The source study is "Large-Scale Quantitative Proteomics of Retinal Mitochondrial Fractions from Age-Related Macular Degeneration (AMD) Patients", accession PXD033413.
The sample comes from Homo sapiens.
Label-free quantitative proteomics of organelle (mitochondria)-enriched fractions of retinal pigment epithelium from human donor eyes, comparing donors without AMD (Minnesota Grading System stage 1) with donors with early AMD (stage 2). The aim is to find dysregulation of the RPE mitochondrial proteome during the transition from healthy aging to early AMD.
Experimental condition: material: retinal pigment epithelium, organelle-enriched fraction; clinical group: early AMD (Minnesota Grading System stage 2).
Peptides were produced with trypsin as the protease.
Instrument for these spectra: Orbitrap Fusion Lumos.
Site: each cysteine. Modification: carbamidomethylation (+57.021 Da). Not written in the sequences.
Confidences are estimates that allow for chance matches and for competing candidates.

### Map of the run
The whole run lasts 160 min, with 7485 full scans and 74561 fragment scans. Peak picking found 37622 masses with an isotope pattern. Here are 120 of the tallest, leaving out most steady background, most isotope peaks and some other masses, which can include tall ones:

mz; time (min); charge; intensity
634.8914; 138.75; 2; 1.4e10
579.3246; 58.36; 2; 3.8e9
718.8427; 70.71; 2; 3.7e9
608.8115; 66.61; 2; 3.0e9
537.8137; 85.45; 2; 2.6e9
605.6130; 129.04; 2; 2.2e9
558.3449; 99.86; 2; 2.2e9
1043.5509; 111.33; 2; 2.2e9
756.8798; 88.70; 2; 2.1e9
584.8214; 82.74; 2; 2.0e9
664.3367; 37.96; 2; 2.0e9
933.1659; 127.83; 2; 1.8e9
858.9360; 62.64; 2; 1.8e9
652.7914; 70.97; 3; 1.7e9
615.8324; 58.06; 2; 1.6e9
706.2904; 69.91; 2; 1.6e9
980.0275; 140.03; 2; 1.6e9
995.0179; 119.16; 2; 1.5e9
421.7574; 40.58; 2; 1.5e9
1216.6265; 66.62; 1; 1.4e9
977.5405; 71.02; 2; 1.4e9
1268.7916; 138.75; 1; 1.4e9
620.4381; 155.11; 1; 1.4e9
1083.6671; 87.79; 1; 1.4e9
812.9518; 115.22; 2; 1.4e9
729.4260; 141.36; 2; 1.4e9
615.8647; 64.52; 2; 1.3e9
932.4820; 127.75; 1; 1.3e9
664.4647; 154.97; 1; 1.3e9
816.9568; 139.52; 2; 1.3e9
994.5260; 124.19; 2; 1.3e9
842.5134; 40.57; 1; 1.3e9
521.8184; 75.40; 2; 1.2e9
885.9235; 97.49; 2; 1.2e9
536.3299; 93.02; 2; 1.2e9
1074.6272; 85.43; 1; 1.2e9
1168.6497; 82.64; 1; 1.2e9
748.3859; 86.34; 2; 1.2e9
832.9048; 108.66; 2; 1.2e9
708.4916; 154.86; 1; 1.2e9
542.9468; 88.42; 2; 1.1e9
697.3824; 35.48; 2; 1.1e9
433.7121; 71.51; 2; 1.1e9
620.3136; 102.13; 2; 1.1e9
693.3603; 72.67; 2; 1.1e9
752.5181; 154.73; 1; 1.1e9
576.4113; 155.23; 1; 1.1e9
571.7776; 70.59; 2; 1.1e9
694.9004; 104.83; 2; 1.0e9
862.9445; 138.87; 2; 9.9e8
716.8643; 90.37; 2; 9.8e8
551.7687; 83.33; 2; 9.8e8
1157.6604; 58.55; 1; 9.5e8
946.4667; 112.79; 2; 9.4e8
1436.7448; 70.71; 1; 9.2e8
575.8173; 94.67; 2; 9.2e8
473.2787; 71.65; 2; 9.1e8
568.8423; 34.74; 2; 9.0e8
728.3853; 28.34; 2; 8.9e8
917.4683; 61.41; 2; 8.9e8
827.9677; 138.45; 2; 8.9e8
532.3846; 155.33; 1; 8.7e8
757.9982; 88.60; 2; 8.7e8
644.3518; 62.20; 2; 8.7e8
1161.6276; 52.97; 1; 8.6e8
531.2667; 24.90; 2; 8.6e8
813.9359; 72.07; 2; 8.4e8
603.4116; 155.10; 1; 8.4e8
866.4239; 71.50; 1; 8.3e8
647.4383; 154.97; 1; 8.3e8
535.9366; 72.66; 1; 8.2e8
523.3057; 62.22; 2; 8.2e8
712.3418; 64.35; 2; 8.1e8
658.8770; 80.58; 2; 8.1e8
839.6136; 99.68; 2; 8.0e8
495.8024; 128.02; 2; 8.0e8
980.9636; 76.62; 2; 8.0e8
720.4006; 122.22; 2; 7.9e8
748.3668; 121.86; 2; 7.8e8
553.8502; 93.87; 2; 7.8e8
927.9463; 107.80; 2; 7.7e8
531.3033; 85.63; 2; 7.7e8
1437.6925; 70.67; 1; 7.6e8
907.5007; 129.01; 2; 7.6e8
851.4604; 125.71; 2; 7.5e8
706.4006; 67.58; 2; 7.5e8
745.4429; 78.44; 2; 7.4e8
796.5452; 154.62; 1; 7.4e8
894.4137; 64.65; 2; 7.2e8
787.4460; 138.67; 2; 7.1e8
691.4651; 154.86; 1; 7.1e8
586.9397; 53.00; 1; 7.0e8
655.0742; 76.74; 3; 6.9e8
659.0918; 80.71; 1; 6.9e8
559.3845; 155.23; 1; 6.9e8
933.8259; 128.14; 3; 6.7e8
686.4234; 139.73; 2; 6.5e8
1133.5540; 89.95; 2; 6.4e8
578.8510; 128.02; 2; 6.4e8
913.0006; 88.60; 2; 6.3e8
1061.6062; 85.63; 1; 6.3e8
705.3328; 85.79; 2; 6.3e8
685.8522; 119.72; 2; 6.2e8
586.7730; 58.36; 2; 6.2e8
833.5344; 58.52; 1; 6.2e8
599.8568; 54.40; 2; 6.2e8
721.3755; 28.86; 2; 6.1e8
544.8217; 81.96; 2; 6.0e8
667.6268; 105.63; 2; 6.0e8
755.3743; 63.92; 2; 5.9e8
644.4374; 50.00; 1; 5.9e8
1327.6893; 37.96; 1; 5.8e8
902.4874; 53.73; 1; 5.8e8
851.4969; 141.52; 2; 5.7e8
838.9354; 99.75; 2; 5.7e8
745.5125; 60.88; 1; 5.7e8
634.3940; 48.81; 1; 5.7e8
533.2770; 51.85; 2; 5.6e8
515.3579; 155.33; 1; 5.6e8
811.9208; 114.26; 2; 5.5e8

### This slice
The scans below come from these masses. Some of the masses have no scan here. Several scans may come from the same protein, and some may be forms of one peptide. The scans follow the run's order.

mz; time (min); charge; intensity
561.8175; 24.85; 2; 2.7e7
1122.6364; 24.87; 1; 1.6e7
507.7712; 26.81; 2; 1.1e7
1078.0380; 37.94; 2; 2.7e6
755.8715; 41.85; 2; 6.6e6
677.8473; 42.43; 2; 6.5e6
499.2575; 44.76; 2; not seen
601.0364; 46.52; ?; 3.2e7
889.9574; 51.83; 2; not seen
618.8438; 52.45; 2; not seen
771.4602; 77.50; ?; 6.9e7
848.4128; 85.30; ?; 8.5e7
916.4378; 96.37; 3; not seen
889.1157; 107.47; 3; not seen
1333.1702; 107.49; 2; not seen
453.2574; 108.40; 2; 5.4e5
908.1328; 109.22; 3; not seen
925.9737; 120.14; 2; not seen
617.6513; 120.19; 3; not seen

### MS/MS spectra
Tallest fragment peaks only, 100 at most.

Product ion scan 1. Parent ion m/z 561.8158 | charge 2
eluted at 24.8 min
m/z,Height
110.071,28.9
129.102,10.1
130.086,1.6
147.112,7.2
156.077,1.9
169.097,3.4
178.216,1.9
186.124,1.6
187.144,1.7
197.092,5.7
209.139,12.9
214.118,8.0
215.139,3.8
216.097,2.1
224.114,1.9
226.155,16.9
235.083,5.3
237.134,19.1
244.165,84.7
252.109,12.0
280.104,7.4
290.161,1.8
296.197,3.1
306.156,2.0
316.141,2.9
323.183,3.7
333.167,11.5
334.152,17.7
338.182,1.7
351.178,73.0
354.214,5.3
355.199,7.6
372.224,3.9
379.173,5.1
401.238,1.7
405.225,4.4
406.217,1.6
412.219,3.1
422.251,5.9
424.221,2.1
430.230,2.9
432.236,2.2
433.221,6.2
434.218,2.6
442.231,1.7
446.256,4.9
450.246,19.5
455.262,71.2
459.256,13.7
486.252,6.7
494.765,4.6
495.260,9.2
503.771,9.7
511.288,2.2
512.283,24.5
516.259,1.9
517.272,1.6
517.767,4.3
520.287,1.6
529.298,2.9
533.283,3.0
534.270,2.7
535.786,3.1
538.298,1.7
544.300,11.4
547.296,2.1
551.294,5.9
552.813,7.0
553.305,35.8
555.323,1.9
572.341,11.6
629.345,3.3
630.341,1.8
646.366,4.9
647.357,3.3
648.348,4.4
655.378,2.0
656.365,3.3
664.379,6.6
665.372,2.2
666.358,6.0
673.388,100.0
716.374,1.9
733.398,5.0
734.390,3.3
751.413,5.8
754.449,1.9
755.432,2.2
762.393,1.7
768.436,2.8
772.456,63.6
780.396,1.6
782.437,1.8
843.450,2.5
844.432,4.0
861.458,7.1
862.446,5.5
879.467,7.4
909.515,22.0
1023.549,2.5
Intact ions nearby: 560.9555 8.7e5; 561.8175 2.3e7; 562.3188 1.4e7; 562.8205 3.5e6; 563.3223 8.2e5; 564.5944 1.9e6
Candidate peptides:
  VNHVTLSQPK (99%)
Annotation:
- 673.388: y(6)
- 244.165: y(2)
- 351.178: b(3)
- 455.262: y(8)^2
- 772.456: y(7)
- 553.305: parent-17^2
- 110.071: imm(H)
- 512.283: y(9)^2
- 909.515: y(8)
- 450.246: b(4)
- 237.134: HV internal
- 334.152: b(3)-17
- 226.155: y(2)-18
- 459.256: y(4)
- 209.139: HV-28 internal
- 252.109: NH internal
- 572.341: y(5)
- 333.167: b(3)-18
- 129.102: y(1)-18
- 503.771: y(9)-17^2
- 214.118: b(2)
- 355.199: y(3)-17
- 879.467: b(8)
- 147.112: y(1)
- 861.458: b(8)-18
- 552.813: parent-18^2
- 664.379: b(6)
- 433.221: b(4)-17
- 551.294: b(5)
- 422.251: a(4)
- 751.413: b(7)
- 197.092: b(2)-17
- 862.446: b(8)-17
- 354.214: y(3)-18
- 733.398: b(7)-18
- 646.366: b(6)-18
- 446.256: y(8)-18^2
- 372.224: y(3)
- 215.139: TL internal
- 323.183: a(3)
- 647.357: b(6)-17
- 734.390: b(7)-17
- 656.365: y(6)-17
- 533.283: b(5)-18
- 430.230: TLSQ internal
- 534.270: b(5)-17
- 1023.549: y(9)
- 432.236: b(4)-18
- 755.432: y(7)-17
- 216.097: SQ internal
- 655.378: y(6)-18
- 754.449: y(7)-18
- 224.114: NH-28 internal
- 401.238: VTLS internal
- 338.182: HVT internal
- 187.144: TL-28 internal
- 442.231: y(4)-17
- 130.086: y(1)-17
- 186.124: a(2)

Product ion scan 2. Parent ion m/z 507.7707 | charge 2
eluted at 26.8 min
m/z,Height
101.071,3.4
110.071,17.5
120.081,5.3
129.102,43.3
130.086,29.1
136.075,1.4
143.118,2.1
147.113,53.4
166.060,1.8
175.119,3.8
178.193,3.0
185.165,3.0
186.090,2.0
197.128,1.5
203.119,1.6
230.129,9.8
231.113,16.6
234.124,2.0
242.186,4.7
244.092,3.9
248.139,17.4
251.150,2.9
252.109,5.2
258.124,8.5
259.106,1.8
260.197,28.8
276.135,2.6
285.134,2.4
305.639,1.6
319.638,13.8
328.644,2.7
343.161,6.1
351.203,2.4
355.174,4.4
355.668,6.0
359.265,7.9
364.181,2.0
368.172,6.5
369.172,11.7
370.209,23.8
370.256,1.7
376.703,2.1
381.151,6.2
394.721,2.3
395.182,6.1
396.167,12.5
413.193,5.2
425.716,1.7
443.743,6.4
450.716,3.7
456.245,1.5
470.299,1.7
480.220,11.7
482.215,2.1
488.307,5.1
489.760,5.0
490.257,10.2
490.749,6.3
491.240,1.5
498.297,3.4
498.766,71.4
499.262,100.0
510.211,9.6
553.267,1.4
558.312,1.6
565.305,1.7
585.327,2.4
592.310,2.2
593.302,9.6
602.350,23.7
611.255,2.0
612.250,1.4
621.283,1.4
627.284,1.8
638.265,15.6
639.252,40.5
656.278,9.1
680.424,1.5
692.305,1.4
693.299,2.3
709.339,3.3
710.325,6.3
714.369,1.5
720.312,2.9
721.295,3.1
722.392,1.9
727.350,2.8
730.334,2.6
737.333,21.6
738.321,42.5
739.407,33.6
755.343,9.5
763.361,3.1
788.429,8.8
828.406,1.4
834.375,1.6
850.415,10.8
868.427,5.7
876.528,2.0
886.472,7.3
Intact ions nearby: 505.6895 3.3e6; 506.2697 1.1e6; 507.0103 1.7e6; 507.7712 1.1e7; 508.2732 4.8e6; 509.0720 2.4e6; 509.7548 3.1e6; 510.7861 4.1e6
Candidate peptides:
  QFHNEVLK (99%)
Annotation:
- 499.262: parent-17^2
- 498.766: parent-18^2
- 147.113: y(1)
- 129.102: y(1)-18
- 738.321: b(6)-17
- 639.252: b(5)-17
- 739.407: y(6)
- 130.086: y(1)-17
- 260.197: y(2)
- 370.209: y(6)^2
- 602.350: y(5)
- 737.333: b(6)-18
- 110.071: imm(H)
- 248.139: a(2)
- 638.265: b(5)-18
- 319.638: b(5)-18^2
- 396.167: b(3)-17
- 369.172: b(6)-18^2
- 480.220: HNEV internal
- 850.415: b(7)-18
- 510.211: b(4)-17
- 755.343: b(6)
- 656.278: b(5)
- 258.124: b(2)-18
- 359.265: y(3)
- 886.472: y(7)
- 443.743: y(7)^2
- 381.151: HNE internal
- 343.161: NEV internal
- 395.182: b(3)-18
- 868.427: b(7)
- 120.081: imm(F)
- 413.193: b(3)
- 252.109: HN internal
- 488.307: y(4)
- 242.186: y(2)-18
- 244.092: NE internal
- 101.071: a(1)
- 727.350: a(6)
- 328.644: b(5)^2
- 276.135: b(2)
- 585.327: y(5)-17
- 285.134: FH internal
- 259.106: b(2)-17
- 425.716: b(7)-18^2
- 470.299: y(4)-18
- 456.245: NEVL internal

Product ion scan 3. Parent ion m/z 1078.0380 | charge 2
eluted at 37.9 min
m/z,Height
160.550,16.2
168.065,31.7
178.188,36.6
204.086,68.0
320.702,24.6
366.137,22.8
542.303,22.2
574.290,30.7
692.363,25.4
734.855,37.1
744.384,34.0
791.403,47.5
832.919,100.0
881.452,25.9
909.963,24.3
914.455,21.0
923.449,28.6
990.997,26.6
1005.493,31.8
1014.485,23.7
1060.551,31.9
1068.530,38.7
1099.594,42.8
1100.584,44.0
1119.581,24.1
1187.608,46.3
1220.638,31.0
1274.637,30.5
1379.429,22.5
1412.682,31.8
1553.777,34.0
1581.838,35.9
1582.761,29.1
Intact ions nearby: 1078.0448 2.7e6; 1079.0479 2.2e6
Candidate peptides:
  NLASRPYTFHSHGITYYK (90%)
Annotation:
- 832.919: b(15)-18^2
- 791.403: b(14)^2
- 1187.608: b(10)
- 734.855: b(13)^2
- 744.384: y(6)
- 574.290: y(4)
- 1274.637: b(11)
- 923.449: b(16)^2
- 881.452: y(7)
- 542.303: b(5)
- 914.455: b(16)-18^2

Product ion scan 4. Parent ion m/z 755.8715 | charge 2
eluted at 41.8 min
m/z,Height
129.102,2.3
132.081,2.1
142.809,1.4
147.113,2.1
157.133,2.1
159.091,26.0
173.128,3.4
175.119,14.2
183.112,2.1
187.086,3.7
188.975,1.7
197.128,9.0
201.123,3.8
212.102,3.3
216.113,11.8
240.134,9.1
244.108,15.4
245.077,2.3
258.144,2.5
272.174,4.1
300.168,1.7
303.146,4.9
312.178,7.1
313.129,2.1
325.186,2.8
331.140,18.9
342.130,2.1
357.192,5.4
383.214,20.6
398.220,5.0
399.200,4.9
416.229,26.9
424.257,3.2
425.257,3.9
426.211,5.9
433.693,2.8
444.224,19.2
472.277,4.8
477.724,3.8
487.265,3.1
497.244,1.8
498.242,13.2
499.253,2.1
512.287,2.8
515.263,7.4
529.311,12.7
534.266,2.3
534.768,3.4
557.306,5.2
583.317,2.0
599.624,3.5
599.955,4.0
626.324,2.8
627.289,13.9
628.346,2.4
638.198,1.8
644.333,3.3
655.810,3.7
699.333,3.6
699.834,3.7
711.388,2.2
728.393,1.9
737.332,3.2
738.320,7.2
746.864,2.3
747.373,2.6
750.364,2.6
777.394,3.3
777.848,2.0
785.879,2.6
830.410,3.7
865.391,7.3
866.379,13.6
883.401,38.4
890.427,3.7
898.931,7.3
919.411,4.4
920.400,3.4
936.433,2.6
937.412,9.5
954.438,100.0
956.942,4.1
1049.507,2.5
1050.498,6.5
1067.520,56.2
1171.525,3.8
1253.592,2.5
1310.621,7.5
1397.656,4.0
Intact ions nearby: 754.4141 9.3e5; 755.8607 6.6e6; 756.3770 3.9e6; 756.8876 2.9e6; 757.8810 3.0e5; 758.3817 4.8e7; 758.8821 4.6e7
Candidate peptides:
  LSGWLAQQEDAHR (99%)
Annotation:
- 954.438: y(8)
- 1067.520: y(9)
- 883.401: y(7)
- 416.229: a(4)
- 159.091: imm(W)
- 383.214: y(3)
- 444.224: b(4)
- 331.140: SGW internal
- 244.108: GW internal
- 175.119: y(1)
- 627.289: y(5)
- 866.379: y(7)-17
- 498.242: y(4)
- 529.311: a(5)
- 216.113: GW-28 internal
- 937.412: y(8)-17
- 240.134: b(3)-18
- 1310.621: y(11)
- 865.391: y(7)-18
- 738.320: y(6)-17
- 312.178: y(2)
- 1050.498: y(9)-17
- 426.211: b(4)-18
- 357.192: GWL internal
- 557.306: b(5)
- 272.174: WL-28 internal
- 1397.656: y(12)
- 477.724: y(8)^2
- 201.123: b(2)
- 655.810: y(11)^2
- 699.834: y(12)^2 isotope
- 699.333: y(12)^2
- 173.128: a(2)
- 737.332: y(6)-18
- 433.693: y(7)-17^2
- 936.433: y(8)-18
- 258.144: b(3)
- 1049.507: y(9)-18
- 1253.592: y(10)
- 628.346: b(6)
- 534.266: y(9)^2
- 245.077: ED internal
- 746.864: parent-18^2
- 183.112: b(2)-18
- 313.129: SGW-18 internal
- 300.168: WL internal

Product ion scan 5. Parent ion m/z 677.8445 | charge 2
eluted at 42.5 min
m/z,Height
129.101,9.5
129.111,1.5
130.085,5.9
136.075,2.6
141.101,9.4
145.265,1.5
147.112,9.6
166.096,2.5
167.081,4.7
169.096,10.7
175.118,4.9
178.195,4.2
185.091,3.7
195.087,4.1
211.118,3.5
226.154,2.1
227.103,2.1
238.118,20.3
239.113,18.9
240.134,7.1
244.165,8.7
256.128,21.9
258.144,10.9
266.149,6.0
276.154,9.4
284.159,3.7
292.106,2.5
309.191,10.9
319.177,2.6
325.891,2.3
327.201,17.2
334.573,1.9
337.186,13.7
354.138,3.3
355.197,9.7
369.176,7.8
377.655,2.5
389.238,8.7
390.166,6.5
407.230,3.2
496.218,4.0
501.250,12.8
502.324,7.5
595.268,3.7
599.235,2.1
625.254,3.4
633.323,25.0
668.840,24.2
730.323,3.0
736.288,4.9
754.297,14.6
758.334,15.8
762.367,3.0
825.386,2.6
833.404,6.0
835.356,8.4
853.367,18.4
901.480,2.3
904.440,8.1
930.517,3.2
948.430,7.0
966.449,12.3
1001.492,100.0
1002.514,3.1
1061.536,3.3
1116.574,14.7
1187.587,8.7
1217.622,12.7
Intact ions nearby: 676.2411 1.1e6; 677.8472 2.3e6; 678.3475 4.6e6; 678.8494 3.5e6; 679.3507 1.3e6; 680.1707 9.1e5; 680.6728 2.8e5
Candidate peptides:
  HTDAAEEVLLEK (99%)
Annotation:
- 668.840: parent-18^2
- 239.113: b(2)
- 853.367: b(8)
- 1116.574: y(10)
- 754.297: b(7)
- 1217.622: y(11)
- 966.449: b(9)
- 258.144: y(2)-18
- 147.112: y(1)
- 129.101: y(1)-18
- 276.154: y(2)
- 389.238: y(3)
- 835.356: b(8)-18
- 502.324: y(4)
- 948.430: b(9)-18
- 130.085: y(1)-17
- 736.288: b(7)-18
- 496.218: b(5)
- 211.118: a(2)
- 625.254: b(6)
- 354.138: b(3)
- 930.517: y(8)
- 377.655: b(7)^2

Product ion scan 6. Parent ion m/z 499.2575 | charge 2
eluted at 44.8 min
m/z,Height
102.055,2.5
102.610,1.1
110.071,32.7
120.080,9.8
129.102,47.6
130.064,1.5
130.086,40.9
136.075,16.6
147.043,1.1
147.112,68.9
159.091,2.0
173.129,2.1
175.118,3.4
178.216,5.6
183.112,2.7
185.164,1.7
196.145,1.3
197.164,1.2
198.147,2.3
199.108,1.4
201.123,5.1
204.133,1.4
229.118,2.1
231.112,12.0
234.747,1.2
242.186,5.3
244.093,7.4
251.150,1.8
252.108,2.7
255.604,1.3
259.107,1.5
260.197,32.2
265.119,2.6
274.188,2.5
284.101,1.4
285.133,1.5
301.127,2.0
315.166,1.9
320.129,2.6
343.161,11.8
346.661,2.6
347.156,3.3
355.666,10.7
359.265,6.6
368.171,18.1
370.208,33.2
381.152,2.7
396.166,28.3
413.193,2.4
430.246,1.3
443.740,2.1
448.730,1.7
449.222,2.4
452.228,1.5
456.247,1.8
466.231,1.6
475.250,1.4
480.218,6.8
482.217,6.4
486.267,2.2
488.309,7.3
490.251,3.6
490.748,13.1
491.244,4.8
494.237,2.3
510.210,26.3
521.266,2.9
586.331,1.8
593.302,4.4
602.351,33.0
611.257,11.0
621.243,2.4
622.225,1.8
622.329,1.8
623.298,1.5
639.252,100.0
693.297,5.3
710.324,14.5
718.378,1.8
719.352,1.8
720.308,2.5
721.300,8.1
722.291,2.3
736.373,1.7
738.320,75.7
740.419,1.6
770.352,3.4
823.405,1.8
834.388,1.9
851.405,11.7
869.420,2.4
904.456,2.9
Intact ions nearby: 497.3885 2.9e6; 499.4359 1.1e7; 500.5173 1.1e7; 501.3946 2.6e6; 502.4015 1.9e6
Against scan 2, the neutral mass is about 17.03 Da lighter. The peaks in common include scan 2's y(1), y(2), y(3), y(4), y(5), y(6)^2 and y(7)^2. Shifted by that mass, divided by the ion's charge: that scan's b(2) to 259.107, b(3) to 396.166, b(5) to 639.252, b(5)^2 to 320.129, b(6) to 738.320.
Candidate peptides:
  [Gln->pyro-Glu]-QFHNEVLK (99%)
Annotation:
- 639.252: b(5)
- 738.320: b(6)
- 147.112: y(1)
- 129.102: y(1)-18
- 130.086: y(1)-17
- 370.208: y(6)^2
- 602.351: y(5)
- 110.071: imm(H)
- 260.197: y(2)
- 396.166: b(3)
- 510.210: b(4)
- 368.171: a(3)
- 710.324: a(6)
- 490.748: parent-17^2
- 231.112: a(2)
- 343.161: NEV internal
- 851.405: b(7)
- 611.257: a(5)
- 120.080: imm(F)
- 721.300: b(6)-17
- 244.093: NE internal
- 488.309: y(4)
- 480.218: HNEV internal
- 359.265: y(3)
- 482.217: a(4)
- 242.186: y(2)-18
- 201.123: EV-28 internal
- 490.251: parent-18^2
- 381.152: HNE internal
- 252.108: HN internal
- 320.129: b(5)^2
- 720.308: b(6)-18
- 102.055: imm(E)
- 621.243: b(5)-18
- 229.118: EV internal
- 443.740: y(7)^2
- 823.405: a(7)
- 456.247: NEVL internal
- 622.225: b(5)-17
- 259.107: b(2)
- 285.133: FH internal

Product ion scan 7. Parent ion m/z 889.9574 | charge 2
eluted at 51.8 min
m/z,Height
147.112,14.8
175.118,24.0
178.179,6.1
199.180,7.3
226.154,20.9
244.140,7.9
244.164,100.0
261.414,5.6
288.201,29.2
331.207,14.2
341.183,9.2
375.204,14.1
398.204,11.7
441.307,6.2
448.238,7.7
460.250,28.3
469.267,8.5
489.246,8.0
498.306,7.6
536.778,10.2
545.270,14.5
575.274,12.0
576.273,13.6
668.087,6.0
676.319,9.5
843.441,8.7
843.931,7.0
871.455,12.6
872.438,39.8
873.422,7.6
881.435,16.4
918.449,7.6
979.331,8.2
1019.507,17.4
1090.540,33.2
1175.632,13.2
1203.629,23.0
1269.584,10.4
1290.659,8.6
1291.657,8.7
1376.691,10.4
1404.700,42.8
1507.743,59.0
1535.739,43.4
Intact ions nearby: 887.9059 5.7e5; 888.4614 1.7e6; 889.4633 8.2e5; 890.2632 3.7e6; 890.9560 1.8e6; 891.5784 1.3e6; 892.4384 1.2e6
Candidate peptides:
  IIRDEQYTALSNMPK (99%)
Annotation:
- 244.164: y(2)
- 1507.743: a(13)
- 1535.739: b(13)
- 1404.700: b(12)
- 1090.540: b(9)
- 1203.629: b(10)
- 226.154: y(2)-18
- 1019.507: b(8)
- 881.435: parent-17^2
- 147.112: y(1)
- 375.204: y(3)
- 576.273: y(5)
- 1175.632: a(10)
- 843.441: y(8)-18
- 1291.657: b(11) isotope
- 1290.659: b(11)
- 489.246: y(4)
- 498.306: b(4)
- 199.180: a(2)

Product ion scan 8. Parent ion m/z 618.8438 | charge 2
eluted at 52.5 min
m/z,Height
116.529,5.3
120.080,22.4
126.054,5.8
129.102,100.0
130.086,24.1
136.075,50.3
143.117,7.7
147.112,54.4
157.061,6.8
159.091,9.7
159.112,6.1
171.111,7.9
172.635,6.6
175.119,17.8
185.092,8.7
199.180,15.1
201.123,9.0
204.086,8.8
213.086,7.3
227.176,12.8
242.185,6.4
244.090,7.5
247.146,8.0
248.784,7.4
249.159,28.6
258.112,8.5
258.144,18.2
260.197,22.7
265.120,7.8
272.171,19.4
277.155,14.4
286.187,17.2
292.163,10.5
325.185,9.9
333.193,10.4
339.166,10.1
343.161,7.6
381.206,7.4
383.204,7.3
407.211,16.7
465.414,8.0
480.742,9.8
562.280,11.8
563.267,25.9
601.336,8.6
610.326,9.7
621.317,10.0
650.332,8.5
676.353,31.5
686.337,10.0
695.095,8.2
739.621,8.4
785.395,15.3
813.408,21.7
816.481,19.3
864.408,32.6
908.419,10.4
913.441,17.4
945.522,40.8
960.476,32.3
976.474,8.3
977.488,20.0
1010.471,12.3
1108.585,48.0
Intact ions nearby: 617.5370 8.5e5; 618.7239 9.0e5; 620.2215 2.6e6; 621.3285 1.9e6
Candidate peptides:
  KYETVQDILK (99%)
Annotation:
- 129.102: y(1)-18
- 147.112: y(1)
- 136.075: imm(Y)
- 1108.585: y(9)
- 945.522: y(8)
- 864.408: b(7)
- 130.086: y(1)-17
- 260.197: y(2)
- 977.488: b(8)
- 816.481: y(7)
- 292.163: b(2)
- 621.317: b(5)
- 610.326: parent-17^2
- 343.161: VQD internal
- 242.185: y(2)-18

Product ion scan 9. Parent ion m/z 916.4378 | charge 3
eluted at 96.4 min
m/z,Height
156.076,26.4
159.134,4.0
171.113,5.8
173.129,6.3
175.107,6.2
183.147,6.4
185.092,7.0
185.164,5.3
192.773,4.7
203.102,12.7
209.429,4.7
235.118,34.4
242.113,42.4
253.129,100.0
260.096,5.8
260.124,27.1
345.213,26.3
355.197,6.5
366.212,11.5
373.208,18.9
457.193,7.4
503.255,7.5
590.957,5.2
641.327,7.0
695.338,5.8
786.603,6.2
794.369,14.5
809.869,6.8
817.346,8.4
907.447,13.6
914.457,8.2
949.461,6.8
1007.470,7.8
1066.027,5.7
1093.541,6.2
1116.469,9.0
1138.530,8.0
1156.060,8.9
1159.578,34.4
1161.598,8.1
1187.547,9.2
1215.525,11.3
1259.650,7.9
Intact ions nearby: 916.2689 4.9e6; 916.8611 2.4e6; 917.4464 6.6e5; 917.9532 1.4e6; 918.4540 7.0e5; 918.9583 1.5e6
Candidate peptides: unassigned

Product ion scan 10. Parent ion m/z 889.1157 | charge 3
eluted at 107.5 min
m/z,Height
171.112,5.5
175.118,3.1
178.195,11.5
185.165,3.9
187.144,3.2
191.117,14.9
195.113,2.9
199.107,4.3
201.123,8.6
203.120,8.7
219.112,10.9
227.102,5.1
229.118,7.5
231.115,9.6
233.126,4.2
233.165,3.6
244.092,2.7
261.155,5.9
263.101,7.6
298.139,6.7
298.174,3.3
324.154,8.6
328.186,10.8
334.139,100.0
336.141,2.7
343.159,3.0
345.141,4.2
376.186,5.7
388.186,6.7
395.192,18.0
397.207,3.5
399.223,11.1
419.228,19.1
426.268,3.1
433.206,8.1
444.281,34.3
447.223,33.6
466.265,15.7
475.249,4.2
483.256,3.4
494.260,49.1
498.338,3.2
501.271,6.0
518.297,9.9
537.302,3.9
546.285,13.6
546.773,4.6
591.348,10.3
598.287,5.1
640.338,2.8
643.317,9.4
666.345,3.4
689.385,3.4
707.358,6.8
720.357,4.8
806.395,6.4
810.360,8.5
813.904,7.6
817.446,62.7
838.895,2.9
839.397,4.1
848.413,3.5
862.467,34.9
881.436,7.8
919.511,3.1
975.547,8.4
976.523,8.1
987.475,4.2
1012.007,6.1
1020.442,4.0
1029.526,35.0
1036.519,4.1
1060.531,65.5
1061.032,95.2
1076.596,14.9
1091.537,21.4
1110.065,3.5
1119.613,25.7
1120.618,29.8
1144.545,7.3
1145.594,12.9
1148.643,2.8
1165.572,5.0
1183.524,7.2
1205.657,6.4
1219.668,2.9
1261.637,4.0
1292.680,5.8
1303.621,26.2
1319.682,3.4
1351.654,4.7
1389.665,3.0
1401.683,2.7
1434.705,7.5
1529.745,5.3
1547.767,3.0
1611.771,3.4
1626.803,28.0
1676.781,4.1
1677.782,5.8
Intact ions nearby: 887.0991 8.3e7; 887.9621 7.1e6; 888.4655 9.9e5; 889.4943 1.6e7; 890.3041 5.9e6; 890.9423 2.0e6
Candidate peptides:
  AFDLVPPEAVPEQKDPDPEFPTVK (99%)
Annotation:
- 334.139: b(3)
- 1061.032: y(19)^2 isotope
- 1060.531: y(19)^2
- 817.446: y(7)
- 494.260: PPEAV internal
- 1029.526: y(9)
- 444.281: y(4)
- 447.223: b(4)
- 1626.803: y(14)
- 419.228: a(4)
- 395.192: PPEA internal
- 191.117: a(2)
- 546.285: b(5)
- 219.112: b(2)
- 328.186: DLV internal
- 591.348: y(5)
- 518.297: a(5)
- 324.154: PPE internal
- 813.904: y(14)^2
- 1144.545: y(10)
- 298.139: PEA internal
- 1012.007: y(18)^2
- 376.186: FDL internal
- 1529.745: y(13)
- 1110.065: y(20)^2
- 397.207: PEAV internal
- 483.256: PEQK internal
- 298.174: PTV internal
- 426.268: y(4)-18

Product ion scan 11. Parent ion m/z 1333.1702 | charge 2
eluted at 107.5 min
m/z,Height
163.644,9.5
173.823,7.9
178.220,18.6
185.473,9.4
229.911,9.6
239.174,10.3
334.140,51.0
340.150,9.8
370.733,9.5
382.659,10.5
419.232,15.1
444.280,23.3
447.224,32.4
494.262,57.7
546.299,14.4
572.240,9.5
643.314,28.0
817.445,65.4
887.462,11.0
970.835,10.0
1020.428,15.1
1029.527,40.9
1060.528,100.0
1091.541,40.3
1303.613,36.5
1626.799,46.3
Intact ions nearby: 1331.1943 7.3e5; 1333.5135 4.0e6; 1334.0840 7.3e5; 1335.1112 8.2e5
Same neutral mass as scan 10, at another charge and at about the same time. The peaks in common include scan 10's b(3), b(4), b(5), y(4), y(7), y(9), y(14) and y(19)^2.
Candidate peptides:
  AFDLVPPEAVPEQKDPDPEFPTVK (90%)
Annotation:
- 1060.528: y(19)^2
- 817.445: y(7)
- 494.262: PPEAV internal
- 334.140: b(3)
- 1626.799: y(14)
- 1029.527: y(9)
- 447.224: b(4)
- 444.280: y(4)
- 419.232: a(4)
- 546.299: b(5)

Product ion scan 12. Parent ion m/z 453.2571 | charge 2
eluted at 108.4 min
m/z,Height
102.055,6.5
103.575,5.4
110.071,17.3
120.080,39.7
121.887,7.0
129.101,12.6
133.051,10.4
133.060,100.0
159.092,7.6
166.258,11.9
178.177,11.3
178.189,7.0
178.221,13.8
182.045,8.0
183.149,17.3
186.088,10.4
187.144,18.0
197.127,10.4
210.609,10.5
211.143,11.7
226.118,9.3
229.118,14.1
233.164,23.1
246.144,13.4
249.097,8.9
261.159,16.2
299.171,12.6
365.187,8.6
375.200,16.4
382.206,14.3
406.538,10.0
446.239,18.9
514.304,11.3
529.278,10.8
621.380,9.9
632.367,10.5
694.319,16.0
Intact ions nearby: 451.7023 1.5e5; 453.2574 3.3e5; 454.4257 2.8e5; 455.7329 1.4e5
Candidate peptides:
  FLNALTLN (98%)
Annotation:
- 133.060: y(1)
- 120.080: imm(F)
- 233.164: a(2)
- 446.239: b(4)
- 375.200: b(3)
- 261.159: b(2)
- 229.118: y(2)-17
- 246.144: y(2)
- 299.171: LNA internal
- 186.088: NA internal

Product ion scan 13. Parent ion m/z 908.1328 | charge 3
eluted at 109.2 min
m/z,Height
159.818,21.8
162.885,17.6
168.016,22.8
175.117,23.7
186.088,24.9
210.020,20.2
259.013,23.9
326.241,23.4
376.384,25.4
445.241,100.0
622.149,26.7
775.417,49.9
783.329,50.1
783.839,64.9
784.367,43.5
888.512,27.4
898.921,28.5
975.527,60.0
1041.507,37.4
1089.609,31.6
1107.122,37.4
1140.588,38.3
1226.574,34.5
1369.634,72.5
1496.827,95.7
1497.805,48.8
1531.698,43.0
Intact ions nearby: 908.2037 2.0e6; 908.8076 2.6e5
Candidate peptides:
  ANSGLSMESIHVPDPVISIAMKPSNK (90%)
Annotation:
- 445.241: y(4)
- 1496.827: y(14)
- 975.527: y(9)
- 775.417: y(7)
- 1140.588: y(21)^2
- 1226.574: b(12)
- 888.512: y(8)
- 186.088: b(2)

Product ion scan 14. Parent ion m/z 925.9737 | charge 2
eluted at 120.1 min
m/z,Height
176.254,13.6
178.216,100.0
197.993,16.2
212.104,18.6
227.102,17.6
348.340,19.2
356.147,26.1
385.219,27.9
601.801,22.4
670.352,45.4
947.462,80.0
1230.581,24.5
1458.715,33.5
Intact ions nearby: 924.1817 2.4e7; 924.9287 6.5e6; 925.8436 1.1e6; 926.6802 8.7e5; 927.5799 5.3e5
Candidate peptides:
  RLDGIDYNPWVEFVK (90%)
Annotation:
- 947.462: b(8)
- 670.352: b(6)
- 1458.715: b(12)
- 385.219: b(3)
- 1230.581: b(10)
- 212.104: NP internal

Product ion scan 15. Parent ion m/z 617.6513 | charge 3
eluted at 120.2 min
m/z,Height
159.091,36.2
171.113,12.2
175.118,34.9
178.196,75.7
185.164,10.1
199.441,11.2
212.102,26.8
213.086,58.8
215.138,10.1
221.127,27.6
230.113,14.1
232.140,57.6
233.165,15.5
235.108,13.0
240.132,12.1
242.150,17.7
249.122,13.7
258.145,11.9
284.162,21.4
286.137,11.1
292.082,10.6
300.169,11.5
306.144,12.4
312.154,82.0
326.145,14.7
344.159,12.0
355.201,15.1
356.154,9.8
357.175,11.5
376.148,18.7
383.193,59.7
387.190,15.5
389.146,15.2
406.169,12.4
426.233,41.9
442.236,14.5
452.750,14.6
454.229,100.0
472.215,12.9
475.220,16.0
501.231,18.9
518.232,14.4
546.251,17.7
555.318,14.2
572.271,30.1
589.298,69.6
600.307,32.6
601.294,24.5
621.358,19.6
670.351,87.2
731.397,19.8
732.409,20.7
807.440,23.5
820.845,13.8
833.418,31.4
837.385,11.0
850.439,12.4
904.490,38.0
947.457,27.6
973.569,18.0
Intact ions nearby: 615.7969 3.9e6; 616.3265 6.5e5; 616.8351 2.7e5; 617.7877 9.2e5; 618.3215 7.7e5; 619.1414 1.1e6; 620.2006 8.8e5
Candidate peptides:
  RLDGIDYNPWVEFVK (99%)
Annotation:
- 670.351: b(6)
- 904.490: y(7)
- 159.091: imm(W)
- 833.418: b(7)
- 947.457: b(8)
- 807.440: y(6)
- 621.358: y(5)
- 452.750: y(7)^2
- 442.236: b(4)
- 555.318: b(5)

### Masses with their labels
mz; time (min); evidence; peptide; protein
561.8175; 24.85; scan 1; VNHVTLSQPK; B2M
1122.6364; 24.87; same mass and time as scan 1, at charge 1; VNHVTLSQPK; B2M
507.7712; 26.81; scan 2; QFHNEVLK; GLIPR2
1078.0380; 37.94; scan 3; NLASRPYTFHSHGITYYK; CP
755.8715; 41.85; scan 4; LSGWLAQQEDAHR; PNPLA6
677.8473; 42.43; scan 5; HTDAAEEVLLEK; HIBCH
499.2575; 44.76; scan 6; [Gln->pyro-Glu]-QFHNEVLK; GLIPR2
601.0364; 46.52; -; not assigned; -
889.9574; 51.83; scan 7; IIRDEQYTALSNMPK; LNPEP
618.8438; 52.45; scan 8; KYETVQDILK; TOP2B
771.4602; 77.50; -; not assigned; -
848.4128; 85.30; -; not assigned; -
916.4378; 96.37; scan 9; not assigned; -
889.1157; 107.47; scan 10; AFDLVPPEAVPEQKDPDPEFPTVK; PGM2
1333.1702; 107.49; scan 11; AFDLVPPEAVPEQKDPDPEFPTVK; PGM2
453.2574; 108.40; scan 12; FLNALTLN; HIBCH
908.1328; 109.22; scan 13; ANSGLSMESIHVPDPVISIAMKPSNK; GFM1
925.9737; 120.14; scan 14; RLDGIDYNPWVEFVK; KYAT1
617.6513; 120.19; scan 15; RLDGIDYNPWVEFVK; KYAT1

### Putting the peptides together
- Scans 5 and 12: 2 peptides of 3-hydroxyisobutyryl-CoA hydrolase, mitochondrial (HIBCH, Q6NVY1). These scans cover residues 31-42 and 56-63 of its 386 residues.